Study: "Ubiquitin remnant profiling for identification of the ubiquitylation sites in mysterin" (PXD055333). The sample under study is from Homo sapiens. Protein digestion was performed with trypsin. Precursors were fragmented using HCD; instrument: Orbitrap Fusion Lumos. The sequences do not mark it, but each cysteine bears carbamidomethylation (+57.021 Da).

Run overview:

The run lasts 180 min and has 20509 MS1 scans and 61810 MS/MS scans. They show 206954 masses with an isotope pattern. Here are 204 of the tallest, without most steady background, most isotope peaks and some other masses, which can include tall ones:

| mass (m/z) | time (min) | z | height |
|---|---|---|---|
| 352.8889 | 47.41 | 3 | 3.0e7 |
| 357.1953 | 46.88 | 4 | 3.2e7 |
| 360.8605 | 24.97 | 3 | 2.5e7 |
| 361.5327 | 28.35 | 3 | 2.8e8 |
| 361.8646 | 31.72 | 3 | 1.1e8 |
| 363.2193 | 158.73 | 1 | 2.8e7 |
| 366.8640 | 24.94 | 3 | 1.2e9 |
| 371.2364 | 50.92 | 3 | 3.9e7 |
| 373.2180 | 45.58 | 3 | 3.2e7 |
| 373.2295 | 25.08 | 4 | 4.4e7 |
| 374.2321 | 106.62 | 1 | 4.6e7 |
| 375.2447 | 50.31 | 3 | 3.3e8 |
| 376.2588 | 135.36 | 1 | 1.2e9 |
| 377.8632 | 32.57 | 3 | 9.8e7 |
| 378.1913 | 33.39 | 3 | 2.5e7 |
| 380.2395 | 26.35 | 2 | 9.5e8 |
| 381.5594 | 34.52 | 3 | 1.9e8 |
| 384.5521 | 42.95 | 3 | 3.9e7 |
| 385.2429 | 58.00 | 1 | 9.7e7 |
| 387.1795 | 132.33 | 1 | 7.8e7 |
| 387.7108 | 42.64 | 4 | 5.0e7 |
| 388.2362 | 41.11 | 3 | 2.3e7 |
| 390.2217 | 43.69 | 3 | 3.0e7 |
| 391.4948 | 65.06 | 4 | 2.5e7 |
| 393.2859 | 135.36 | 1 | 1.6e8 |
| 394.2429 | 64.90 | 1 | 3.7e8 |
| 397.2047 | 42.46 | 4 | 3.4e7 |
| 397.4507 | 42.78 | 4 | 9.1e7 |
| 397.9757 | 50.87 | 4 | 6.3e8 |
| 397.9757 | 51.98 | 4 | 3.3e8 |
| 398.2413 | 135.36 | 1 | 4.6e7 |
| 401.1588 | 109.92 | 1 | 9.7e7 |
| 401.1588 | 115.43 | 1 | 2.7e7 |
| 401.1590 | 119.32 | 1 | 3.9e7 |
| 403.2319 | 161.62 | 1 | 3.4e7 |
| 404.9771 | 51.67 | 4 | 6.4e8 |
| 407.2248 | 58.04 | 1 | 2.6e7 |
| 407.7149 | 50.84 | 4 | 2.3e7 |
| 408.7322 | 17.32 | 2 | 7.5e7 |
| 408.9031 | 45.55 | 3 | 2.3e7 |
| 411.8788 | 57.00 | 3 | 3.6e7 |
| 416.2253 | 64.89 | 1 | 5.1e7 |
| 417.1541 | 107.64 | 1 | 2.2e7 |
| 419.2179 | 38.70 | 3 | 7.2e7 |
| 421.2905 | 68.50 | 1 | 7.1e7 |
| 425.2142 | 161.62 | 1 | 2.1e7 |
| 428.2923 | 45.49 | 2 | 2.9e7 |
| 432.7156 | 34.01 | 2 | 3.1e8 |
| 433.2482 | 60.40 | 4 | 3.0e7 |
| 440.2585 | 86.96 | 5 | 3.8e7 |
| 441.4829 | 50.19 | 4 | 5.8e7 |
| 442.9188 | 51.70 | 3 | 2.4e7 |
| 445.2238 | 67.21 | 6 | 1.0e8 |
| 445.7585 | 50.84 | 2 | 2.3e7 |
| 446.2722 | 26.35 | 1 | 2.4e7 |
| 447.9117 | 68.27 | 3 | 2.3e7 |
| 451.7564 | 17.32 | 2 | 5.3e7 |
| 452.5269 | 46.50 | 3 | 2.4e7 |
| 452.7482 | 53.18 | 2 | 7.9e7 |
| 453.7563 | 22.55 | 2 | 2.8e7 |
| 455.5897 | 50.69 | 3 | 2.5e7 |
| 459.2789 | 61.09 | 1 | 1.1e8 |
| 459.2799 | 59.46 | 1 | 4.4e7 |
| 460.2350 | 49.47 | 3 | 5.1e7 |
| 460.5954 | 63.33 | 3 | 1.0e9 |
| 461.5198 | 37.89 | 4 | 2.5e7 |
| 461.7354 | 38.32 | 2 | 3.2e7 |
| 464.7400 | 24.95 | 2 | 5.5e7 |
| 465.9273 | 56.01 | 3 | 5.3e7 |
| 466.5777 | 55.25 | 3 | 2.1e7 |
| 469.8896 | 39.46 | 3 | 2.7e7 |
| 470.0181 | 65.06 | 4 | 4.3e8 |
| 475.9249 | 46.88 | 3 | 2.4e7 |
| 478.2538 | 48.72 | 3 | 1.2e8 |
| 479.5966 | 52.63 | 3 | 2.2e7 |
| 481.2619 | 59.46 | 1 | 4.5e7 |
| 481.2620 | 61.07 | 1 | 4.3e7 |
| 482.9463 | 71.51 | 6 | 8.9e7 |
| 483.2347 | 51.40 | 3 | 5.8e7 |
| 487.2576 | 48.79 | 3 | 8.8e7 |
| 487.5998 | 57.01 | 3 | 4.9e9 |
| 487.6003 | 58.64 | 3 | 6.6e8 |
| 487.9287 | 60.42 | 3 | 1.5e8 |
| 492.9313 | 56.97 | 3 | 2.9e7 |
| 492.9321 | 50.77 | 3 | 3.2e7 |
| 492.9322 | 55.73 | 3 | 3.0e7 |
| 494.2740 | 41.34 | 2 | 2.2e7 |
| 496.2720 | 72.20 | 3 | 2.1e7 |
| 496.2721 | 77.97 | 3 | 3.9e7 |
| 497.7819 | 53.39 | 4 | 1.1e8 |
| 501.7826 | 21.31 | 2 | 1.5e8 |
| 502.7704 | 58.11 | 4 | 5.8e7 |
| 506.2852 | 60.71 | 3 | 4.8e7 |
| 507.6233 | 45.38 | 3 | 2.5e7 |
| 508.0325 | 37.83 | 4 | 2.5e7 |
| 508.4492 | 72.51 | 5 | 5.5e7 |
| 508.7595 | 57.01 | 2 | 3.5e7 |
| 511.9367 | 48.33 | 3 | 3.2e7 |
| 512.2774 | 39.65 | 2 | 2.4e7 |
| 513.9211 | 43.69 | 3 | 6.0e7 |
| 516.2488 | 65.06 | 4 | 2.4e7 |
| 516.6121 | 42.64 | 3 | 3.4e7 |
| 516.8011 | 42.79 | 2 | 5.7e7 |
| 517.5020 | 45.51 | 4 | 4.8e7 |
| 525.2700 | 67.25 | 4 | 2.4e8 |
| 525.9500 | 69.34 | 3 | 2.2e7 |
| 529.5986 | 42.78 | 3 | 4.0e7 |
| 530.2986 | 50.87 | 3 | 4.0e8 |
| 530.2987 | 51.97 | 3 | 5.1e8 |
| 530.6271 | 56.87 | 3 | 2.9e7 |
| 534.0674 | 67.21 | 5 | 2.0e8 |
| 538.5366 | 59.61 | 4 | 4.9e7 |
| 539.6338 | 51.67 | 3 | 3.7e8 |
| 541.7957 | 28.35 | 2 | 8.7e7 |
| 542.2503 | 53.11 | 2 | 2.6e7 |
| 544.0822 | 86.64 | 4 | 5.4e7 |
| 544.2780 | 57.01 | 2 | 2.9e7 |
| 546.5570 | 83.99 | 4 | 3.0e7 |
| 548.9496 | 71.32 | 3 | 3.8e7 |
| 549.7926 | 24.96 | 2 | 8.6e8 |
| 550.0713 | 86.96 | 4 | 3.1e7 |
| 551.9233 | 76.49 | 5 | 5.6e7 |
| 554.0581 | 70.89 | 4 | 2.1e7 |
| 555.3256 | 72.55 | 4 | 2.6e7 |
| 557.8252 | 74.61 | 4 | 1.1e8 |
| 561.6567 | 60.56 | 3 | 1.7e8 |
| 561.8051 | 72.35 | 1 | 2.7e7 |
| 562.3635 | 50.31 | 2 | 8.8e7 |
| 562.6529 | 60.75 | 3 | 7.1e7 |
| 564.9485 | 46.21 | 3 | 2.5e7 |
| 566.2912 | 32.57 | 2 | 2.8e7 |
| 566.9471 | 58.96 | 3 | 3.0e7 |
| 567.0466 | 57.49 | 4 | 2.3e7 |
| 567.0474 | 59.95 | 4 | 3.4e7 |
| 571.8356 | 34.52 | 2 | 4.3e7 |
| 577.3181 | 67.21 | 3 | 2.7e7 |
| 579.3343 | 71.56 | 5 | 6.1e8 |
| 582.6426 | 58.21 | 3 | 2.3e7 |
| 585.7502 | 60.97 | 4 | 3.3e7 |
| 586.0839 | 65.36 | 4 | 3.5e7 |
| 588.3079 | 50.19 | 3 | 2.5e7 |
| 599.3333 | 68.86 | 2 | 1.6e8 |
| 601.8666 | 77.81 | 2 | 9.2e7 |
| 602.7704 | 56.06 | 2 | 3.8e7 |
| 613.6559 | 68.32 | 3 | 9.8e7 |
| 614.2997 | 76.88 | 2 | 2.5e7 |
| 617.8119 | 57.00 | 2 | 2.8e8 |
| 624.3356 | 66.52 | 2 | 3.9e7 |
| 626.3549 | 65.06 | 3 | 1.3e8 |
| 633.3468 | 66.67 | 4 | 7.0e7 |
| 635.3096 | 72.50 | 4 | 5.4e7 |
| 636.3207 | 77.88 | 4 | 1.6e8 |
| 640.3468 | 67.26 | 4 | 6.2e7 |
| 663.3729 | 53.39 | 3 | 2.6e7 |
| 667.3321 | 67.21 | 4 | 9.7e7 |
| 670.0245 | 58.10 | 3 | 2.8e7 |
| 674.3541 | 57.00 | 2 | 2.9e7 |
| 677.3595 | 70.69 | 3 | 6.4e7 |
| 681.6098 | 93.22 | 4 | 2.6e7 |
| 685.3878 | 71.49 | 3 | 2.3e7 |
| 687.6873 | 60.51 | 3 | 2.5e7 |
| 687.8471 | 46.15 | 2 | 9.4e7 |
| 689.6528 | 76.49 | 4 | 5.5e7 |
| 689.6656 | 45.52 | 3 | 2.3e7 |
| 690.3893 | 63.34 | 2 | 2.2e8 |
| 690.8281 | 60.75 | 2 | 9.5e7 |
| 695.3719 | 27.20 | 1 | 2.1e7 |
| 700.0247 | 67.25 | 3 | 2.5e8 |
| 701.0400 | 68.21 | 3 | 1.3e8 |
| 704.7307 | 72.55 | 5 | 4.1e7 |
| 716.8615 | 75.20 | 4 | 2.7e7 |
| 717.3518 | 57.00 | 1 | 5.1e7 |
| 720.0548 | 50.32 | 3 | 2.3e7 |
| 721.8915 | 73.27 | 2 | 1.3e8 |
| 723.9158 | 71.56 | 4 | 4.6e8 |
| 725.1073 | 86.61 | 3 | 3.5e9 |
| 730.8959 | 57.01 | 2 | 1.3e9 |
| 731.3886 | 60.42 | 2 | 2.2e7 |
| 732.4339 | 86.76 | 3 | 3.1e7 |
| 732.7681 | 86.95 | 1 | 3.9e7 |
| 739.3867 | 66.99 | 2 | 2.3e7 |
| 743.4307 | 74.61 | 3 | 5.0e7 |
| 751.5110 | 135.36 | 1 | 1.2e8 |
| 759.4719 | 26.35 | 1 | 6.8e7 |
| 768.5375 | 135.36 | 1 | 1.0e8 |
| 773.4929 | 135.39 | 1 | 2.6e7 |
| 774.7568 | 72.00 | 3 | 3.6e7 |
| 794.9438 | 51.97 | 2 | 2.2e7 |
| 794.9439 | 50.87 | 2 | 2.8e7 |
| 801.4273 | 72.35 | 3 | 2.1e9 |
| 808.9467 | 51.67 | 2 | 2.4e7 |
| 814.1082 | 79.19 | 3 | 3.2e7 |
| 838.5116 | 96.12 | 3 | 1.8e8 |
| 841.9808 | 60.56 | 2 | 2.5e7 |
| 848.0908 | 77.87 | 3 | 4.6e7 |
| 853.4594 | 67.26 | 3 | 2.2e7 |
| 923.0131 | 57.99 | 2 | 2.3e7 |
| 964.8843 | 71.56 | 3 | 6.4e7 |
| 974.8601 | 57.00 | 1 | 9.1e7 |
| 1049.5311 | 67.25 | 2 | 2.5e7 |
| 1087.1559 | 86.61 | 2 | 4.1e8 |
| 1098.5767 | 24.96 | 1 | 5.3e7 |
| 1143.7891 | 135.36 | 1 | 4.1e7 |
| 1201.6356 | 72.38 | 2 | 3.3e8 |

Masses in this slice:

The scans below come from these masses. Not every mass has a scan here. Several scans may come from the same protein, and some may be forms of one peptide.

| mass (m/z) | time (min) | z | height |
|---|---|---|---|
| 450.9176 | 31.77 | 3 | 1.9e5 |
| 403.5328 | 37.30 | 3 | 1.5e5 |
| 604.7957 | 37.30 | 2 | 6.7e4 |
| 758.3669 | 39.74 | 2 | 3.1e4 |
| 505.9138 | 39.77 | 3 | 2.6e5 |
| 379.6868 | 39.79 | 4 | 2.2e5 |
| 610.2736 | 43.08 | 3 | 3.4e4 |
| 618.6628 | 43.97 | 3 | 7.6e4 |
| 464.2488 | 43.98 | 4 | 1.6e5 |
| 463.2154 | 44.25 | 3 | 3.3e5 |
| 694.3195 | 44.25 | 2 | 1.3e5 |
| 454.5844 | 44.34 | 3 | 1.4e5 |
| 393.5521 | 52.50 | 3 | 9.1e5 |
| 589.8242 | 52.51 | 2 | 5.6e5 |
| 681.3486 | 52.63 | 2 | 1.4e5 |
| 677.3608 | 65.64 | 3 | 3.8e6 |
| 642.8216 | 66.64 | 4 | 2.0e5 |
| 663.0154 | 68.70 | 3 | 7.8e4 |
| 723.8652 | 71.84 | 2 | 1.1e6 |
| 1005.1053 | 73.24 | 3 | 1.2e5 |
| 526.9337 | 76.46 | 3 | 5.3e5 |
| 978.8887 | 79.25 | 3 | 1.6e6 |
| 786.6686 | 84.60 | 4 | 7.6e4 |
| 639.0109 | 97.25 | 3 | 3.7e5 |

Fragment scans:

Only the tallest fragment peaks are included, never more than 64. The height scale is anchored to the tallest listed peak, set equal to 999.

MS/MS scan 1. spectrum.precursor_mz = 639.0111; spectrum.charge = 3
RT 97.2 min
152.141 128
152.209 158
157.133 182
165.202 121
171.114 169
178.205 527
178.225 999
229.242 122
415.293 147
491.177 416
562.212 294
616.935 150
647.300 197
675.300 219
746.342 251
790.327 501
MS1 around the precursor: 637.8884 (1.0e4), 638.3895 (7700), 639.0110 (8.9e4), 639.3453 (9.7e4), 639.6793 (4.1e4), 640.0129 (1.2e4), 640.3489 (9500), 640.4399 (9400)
Interpretation: LAPDYDALDVANK[+114.0429]IGII
Confidence: 0.60
Annotation: 157.133 -> a2 | 415.293 -> y4 | 647.300 -> a6 | 675.300 -> b6 | 746.342 -> b7

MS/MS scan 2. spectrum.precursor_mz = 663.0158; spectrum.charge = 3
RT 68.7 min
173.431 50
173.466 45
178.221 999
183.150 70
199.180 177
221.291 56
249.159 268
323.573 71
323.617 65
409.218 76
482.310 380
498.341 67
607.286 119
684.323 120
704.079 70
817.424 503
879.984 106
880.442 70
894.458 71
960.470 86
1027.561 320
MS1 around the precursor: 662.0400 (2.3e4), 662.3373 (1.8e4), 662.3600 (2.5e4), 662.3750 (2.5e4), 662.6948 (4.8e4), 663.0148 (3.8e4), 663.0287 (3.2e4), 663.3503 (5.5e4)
Interpretation: YISPDAAK[+114.0429]PIPITEAMR
Confidence: 0.60
Annotation: 249.159 -> a2 | 409.218 -> y7 2+ | 607.286 -> y5 | 817.424 -> y7 | 960.470 -> b8 | 1027.561 -> y9

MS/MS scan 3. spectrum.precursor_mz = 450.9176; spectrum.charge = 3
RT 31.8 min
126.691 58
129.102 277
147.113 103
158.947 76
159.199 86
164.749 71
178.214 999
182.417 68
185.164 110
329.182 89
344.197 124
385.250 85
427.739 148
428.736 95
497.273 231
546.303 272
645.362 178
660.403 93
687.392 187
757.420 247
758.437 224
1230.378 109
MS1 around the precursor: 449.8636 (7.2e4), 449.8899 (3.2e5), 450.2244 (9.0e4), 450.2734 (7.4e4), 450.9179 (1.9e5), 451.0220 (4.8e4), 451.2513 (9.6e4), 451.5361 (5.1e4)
Interpretation: KEAPAPPK[+114.0429]AEAK
Confidence: 0.90
Annotation: 129.102 -> y1-H2O | 147.113 -> y1 | 329.182 -> b3 | 427.739 -> y7 2+ | 497.273 -> b5 | 757.420 -> y6

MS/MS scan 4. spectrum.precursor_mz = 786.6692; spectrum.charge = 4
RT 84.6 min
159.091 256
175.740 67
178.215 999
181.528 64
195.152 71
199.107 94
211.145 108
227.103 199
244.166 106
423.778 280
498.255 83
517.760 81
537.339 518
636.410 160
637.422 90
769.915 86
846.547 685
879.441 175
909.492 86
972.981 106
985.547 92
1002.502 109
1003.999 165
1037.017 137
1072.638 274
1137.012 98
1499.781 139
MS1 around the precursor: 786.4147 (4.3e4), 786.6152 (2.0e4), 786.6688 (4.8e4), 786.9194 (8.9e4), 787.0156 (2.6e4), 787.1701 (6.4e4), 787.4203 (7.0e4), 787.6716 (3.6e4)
Interpretation: SDLTVK[+114.0429]EKEELIEEWQPEPLVPPVPK
Confidence: 0.55
Close rivals: SDLTVKEK[+114.0429]EELIEEWQPEPLVPPVPK, probability 0.35
Positional isomers that this scan does not fully resolve.
Annotation for the first candidate: 159.091 -> immonium W | 199.107 -> int. PE-CO | 211.145 -> int. PL | 227.103 -> int. PE | 244.166 -> y2 | 423.778 -> y8 2+ | 498.255 -> b5-H2O | 537.339 -> y5 | 636.410 -> y6 | 846.547 -> y8 | 879.441 -> b14 2+ | 1072.638 -> y10 | 1499.781 -> b12

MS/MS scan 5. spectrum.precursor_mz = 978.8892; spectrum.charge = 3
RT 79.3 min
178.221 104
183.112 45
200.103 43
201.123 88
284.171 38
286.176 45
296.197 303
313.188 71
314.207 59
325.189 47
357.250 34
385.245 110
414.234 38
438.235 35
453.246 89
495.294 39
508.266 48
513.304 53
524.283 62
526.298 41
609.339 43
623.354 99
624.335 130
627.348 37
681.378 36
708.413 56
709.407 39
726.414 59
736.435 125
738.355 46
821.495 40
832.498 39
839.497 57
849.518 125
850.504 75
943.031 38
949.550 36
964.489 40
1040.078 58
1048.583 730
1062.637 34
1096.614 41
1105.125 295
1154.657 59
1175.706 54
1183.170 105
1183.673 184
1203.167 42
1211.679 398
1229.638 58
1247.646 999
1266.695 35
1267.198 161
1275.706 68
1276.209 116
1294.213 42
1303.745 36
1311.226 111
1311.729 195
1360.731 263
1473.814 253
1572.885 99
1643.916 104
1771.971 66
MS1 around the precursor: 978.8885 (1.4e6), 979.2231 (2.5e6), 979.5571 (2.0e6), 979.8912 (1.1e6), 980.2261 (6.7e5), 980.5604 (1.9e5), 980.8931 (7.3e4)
Interpretation: unknown

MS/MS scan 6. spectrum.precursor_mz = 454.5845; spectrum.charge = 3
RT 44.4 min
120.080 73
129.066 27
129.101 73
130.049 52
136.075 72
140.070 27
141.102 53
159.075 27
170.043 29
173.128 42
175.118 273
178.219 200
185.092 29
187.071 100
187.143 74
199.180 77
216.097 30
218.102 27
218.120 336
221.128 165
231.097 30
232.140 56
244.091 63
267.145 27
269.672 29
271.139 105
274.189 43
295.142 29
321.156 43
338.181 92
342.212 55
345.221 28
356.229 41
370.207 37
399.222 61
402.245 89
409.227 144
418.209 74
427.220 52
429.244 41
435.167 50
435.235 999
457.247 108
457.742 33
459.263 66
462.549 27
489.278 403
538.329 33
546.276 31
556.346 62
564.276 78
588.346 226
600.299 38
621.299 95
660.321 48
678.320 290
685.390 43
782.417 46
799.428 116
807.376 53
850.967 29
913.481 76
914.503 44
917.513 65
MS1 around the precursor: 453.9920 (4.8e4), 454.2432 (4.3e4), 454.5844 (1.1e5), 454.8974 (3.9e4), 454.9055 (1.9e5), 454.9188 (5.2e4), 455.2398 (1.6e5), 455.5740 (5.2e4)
Interpretation: ETTISK[+114.0429]VSQVR
Confidence: 0.99
Annotation: 175.118 -> y1 | 231.097 -> b2 | 274.189 -> y2 | 402.245 -> y3 | 427.220 -> b4-H2O | 429.244 -> int. SK[+114.0429]V | 459.263 -> y7 2+ | 489.278 -> y4 | 588.346 -> y5 | 917.513 -> y7

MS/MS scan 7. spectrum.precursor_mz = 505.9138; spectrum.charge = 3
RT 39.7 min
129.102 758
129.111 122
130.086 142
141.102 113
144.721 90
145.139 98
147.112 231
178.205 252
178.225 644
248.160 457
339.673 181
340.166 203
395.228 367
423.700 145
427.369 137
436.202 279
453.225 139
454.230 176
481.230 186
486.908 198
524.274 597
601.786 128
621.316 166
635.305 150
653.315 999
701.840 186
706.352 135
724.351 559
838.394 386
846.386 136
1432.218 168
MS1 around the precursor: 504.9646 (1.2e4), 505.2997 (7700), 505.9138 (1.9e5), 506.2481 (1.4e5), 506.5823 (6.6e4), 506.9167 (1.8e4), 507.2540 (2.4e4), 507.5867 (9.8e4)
Interpretation: KFCK[+114.0429]NAEEFTK
Confidence: 0.95
Annotation: 129.102 -> y1-H2O | 130.086 -> y1-NH3 | 147.112 -> y1 | 248.160 -> y2 | 339.673 -> b4 2+ | 395.228 -> y3 | 423.700 -> b6-NH3 2+ | 436.202 -> b3 | 524.274 -> y4 | 635.305 -> y5-H2O | 653.315 -> y5 | 724.351 -> y6 | 838.394 -> y7 | 846.386 -> b6-NH3

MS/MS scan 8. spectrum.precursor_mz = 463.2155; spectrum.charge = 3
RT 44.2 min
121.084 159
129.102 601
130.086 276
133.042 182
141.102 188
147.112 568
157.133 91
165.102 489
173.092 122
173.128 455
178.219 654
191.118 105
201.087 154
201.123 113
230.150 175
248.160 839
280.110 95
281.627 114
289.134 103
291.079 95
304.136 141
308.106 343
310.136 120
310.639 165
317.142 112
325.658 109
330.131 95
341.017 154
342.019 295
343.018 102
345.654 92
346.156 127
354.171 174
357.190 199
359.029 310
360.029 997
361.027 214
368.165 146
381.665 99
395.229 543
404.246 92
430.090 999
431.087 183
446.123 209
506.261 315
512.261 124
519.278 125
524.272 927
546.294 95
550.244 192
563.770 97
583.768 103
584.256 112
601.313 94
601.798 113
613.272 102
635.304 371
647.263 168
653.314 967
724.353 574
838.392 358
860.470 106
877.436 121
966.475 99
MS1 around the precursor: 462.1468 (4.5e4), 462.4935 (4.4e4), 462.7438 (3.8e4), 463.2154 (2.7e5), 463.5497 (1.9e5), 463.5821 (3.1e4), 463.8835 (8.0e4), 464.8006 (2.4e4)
Relative to scan 7, this peptide measures about 128.09 Da lighter. Shared peaks include scan 7's y1, y2, y3, y4, y5, y6 and y7. Shifted by that mass: that scan's b3 to 308.106 (b2 here).
Interpretation: FCK[+114.0429]NAEEFTK
Confidence: 0.99
Annotation: 129.102 -> y1-H2O | 130.086 -> y1-NH3 | 133.042 -> immonium C(cam) | 147.112 -> y1 | 173.092 -> int. AE-CO | 201.087 -> int. AE | 230.150 -> y2-H2O | 248.160 -> y2 | 280.110 -> a2 | 308.106 -> b2 | 330.131 -> int. AEE | 357.190 -> int. K[+114.0429]N | 368.165 -> b5 2+ | 395.229 -> y3 | 506.261 -> y4-H2O | 524.272 -> y4 | 550.244 -> b3 | 635.304 -> y5-H2O | 647.263 -> b4-NH3 | 653.314 -> y5 | 724.353 -> y6 | 838.392 -> y7

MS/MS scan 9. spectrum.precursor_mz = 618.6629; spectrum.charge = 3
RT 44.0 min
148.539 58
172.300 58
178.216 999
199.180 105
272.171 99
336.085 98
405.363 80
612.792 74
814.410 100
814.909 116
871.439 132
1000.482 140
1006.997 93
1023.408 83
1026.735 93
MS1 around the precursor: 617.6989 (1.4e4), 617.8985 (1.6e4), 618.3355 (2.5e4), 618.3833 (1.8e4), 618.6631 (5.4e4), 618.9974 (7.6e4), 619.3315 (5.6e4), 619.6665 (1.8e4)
Interpretation: LLKEQEIEDQK[+114.0429]NPR
Confidence: 0.90
Annotation: 199.180 -> a2 | 272.171 -> y2 | 612.792 -> y9-H2O 2+ | 814.410 -> y12 2+ | 814.909 -> y12 2+ iso1 | 871.439 -> y6 | 1000.482 -> y7

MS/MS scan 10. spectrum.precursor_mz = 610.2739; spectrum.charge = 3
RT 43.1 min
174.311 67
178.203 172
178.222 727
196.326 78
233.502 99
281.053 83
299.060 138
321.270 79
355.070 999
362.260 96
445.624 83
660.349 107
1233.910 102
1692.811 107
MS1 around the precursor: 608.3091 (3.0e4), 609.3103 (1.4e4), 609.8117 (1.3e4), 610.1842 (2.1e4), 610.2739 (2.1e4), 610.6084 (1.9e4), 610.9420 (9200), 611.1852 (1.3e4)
Interpretation: CK[+114.0429]ICESYNTAQAGGR
Confidence: 0.60
Annotation: 660.349 -> y7

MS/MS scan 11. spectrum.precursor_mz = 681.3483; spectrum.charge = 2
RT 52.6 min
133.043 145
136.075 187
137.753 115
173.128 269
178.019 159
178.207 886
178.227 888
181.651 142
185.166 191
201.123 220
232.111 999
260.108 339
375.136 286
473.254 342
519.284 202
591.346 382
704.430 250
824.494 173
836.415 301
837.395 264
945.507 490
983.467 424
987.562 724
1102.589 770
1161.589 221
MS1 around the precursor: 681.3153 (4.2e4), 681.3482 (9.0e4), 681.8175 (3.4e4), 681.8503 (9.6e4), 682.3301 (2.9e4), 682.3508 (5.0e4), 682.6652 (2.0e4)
Interpretation: CVDPWLTK[+114.0429]TK
Confidence: 0.80
Close rivals: CVDPWLTKTK[+114.0429], probability 0.10
Positional isomers that this scan does not fully resolve.
Annotation for the first candidate: 133.043 -> a1 | 232.111 -> a2 | 260.108 -> b2 | 375.136 -> b3 | 591.346 -> y4 | 704.430 -> y5 | 987.562 -> y7 | 1102.589 -> y8

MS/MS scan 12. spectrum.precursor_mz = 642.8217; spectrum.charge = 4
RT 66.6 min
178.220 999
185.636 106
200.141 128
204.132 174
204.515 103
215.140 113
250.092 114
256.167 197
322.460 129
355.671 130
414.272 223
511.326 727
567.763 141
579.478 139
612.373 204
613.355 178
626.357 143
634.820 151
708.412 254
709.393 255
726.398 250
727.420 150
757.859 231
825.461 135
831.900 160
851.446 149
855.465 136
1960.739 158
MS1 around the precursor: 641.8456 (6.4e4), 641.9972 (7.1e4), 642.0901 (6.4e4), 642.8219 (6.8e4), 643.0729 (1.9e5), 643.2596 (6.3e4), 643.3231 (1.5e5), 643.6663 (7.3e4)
Interpretation: LKEIEK[+114.0429]QDDMTSFYNTPPLGK
Confidence: 0.85
Annotation: 204.132 -> y2 | 256.167 -> y5 2+ | 414.272 -> y4 | 511.326 -> y5 | 612.373 -> y6 | 613.355 -> b5 | 708.412 -> y7-H2O | 709.393 -> y7-NH3 | 757.859 -> b12-H2O 2+

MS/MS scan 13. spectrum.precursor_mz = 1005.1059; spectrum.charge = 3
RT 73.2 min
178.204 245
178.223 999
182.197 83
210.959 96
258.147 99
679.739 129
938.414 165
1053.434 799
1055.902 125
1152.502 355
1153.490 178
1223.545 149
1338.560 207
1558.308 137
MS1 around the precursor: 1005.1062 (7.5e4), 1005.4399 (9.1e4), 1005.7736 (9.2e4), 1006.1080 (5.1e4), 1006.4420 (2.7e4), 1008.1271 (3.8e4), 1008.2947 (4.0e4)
Interpretation: AVIK[+114.0429]NADMSEDMQQDAVDCATQAMEK
Confidence: 0.60
Annotation: 258.147 -> y2-H2O | 938.414 -> y8 | 1053.434 -> y9 | 1152.502 -> y10 | 1223.545 -> y11 | 1338.560 -> y12

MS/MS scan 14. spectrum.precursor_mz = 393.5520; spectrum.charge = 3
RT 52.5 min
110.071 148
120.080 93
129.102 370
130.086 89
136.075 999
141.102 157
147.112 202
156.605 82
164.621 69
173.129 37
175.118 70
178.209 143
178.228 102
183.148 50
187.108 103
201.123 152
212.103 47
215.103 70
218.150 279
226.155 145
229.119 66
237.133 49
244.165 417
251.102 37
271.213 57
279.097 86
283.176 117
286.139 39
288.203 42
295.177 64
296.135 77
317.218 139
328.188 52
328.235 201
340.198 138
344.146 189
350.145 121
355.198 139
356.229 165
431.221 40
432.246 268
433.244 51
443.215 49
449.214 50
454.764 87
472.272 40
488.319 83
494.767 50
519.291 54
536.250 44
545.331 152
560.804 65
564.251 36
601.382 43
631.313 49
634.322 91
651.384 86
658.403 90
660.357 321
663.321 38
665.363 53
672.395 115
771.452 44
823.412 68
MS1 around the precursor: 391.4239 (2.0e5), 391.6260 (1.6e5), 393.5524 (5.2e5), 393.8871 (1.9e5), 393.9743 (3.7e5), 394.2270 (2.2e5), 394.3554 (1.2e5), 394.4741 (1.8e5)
Interpretation: K[+114.0429]LYDIDVAK
Confidence: 0.99
Annotation: 129.102 -> y1-H2O | 130.086 -> y1-NH3 | 136.075 -> immonium Y | 147.112 -> y1 | 187.108 -> int. DV-CO | 201.123 -> y2-NH3 | 215.103 -> int. DV | 218.150 -> y2 | 229.119 -> int. DI | 251.102 -> int. YD-CO | 279.097 -> int. YD | 286.139 -> int. DVA | 317.218 -> y3 | 328.188 -> int. IDV | 328.235 -> a2 | 344.146 -> int. DID | 356.229 -> b2 | 432.246 -> y4 | 443.215 -> int. DIDV | 519.291 -> b3 | 545.331 -> y5 | 634.322 -> b4 | 660.357 -> y6 | 823.412 -> y7

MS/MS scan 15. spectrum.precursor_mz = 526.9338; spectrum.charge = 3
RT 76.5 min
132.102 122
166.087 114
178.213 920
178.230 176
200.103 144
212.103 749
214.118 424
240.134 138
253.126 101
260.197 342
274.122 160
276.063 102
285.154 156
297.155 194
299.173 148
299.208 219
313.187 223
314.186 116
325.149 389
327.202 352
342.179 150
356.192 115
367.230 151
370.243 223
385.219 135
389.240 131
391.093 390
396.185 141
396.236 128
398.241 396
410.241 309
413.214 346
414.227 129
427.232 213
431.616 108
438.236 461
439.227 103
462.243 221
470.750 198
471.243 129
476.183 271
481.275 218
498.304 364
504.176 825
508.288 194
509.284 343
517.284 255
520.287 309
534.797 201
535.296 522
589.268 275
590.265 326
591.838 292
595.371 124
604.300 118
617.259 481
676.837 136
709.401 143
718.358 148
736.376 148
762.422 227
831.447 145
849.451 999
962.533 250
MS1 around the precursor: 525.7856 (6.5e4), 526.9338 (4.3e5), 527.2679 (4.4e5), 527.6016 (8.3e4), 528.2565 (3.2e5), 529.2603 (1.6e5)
Interpretation: ICDDLISK[+114.0429]MEKI
Confidence: 0.99
Annotation: 132.102 -> y1 | 260.197 -> y2 | 274.122 -> b2 | 389.240 -> y3 | 391.093 -> int. CDD | 476.183 -> a4 | 504.176 -> b4 | 589.268 -> a5 | 590.265 -> int. SK[+114.0429]ME | 617.259 -> b5 | 762.422 -> y5 | 831.447 -> y6-H2O | 849.451 -> y6 | 962.533 -> y7

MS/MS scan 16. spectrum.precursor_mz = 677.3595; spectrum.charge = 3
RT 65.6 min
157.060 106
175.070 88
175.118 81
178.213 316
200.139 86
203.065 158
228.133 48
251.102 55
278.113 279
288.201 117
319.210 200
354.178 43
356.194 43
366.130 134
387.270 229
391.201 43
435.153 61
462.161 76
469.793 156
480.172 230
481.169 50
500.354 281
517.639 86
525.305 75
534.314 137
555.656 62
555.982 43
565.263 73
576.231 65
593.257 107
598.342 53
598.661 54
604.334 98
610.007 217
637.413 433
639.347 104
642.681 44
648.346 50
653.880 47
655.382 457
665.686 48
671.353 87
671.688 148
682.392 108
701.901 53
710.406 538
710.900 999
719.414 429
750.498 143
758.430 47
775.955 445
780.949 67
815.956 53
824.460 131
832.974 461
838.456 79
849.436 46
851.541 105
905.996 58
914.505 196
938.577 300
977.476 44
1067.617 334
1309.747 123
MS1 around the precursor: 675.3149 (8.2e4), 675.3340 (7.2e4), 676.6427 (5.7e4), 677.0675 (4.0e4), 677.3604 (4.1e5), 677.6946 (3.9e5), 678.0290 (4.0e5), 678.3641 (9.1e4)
Interpretation: NPEEPVRFGWVKGVM[+15.9949]IR
Confidence: 0.40
Annotation: 175.118 -> y1 | 288.201 -> y2 | 534.314 -> y4 | 671.353 -> precursor-H2O 3+ | 671.688 -> precursor-NH3 3+ | 719.414 -> y6 | 780.949 -> y13 2+

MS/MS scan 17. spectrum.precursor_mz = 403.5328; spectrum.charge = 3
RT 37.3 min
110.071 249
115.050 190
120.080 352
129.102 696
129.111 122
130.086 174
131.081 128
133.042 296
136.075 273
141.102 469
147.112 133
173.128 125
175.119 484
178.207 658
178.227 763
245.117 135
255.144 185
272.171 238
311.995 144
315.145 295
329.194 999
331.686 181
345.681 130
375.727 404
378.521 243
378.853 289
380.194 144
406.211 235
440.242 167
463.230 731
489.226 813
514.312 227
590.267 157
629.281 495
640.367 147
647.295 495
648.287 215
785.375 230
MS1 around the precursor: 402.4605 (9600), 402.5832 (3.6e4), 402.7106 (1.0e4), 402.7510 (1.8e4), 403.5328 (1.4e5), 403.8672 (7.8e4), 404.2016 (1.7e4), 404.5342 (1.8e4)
Interpretation: K[+114.0429]YGVGTCGPR
Confidence: 0.99
Annotation: 133.042 -> immonium C(cam) | 136.075 -> immonium Y | 175.119 -> y1 | 245.117 -> y4 2+ | 255.144 -> y2-NH3 | 272.171 -> y2 | 315.145 -> y6-H2O 2+ | 329.194 -> y3 | 406.211 -> b2 | 463.230 -> b3 | 489.226 -> y4 | 590.267 -> y5 | 629.281 -> y6-H2O | 647.295 -> y6 | 785.375 -> y8-H2O

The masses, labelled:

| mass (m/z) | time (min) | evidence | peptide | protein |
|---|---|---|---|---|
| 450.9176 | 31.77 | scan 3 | KEAPAPPK[+114.0429]AEAK | RPL23A |
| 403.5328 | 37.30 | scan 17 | K[+114.0429]YGVGTCGPR | SPTLC1 |
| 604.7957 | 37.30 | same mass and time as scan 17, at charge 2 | K[+114.0429]YGVGTCGPR | SPTLC1 |
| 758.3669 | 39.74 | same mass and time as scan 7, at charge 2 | KFCK[+114.0429]NAEEFTK | UBE2L3 (or a close relative) |
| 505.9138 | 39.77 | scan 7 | KFCK[+114.0429]NAEEFTK | UBE2L3 (or a close relative) |
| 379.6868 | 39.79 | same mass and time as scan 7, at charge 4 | KFCK[+114.0429]NAEEFTK | UBE2L3 (or a close relative) |
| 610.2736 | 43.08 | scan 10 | CK[+114.0429]ICESYNTAQAGGR (uncertain) | RCHY1, if the peptide is right |
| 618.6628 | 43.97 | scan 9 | LLKEQEIEDQK[+114.0429]NPR | SPTLC1 |
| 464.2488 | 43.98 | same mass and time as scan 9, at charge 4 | LLKEQEIEDQK[+114.0429]NPR | SPTLC1 |
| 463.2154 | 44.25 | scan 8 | FCK[+114.0429]NAEEFTK | UBE2L3 (or a close relative) |
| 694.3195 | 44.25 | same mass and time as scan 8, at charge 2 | FCK[+114.0429]NAEEFTK | UBE2L3 (or a close relative) |
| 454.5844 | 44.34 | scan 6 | ETTISK[+114.0429]VSQVR | WDR3 |
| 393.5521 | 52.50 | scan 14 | K[+114.0429]LYDIDVAK | RPL23A |
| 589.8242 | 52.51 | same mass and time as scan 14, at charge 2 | K[+114.0429]LYDIDVAK | RPL23A |
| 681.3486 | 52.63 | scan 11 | CVDPWLTK[+114.0429]TK (site uncertain) | RNF13 |
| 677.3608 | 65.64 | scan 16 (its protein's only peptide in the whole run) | NPEEPVRFGWVKGVM[+15.9949]IR (only a guess) | SLC12A3, if the peptide is right (rests on one peptide) |
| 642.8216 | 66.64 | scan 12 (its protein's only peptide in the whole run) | LKEIEK[+114.0429]QDDMTSFYNTPPLGK | PHKB (rests on one peptide) |
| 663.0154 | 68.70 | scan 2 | YISPDAAK[+114.0429]PIPITEAMR (uncertain) | AKAP10, if the peptide is right |
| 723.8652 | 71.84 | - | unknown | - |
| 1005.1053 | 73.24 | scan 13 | AVIK[+114.0429]NADMSEDMQQDAVDCATQAMEK (uncertain) | DYNLL2, if the peptide is right |
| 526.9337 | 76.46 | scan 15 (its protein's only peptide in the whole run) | ICDDLISK[+114.0429]MEKI | TACC3 (rests on one peptide) |
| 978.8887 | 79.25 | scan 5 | unknown | - |
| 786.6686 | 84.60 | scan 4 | SDLTVK[+114.0429]EKEELIEEWQPEPLVPPVPK (site uncertain) | SPTLC1 |
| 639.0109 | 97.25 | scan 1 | LAPDYDALDVANK[+114.0429]IGII (uncertain) | RPL23A, if the peptide is right |

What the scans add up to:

- Scans 3 and 14: 2 peptides of Large ribosomal subunit protein uL23 (RPL23A, P62750). These scans cover residues 7-18 and 115-123 of its 156 residues. Scan 1 may belong here too.
- Scans 4, 9 and 17: 3 peptides of Serine palmitoyltransferase 1 (SPTLC1, O15269). These scans cover residues 50-75, 127-136 and 220-233 of its 473 residues.
- Scans 7 and 8: 2 peptides of Ubiquitin-conjugating enzyme E2 L3 (UBE2L3, P68036). These scans cover residues 135-145 of its 154 residues. Each could also come from a close relative.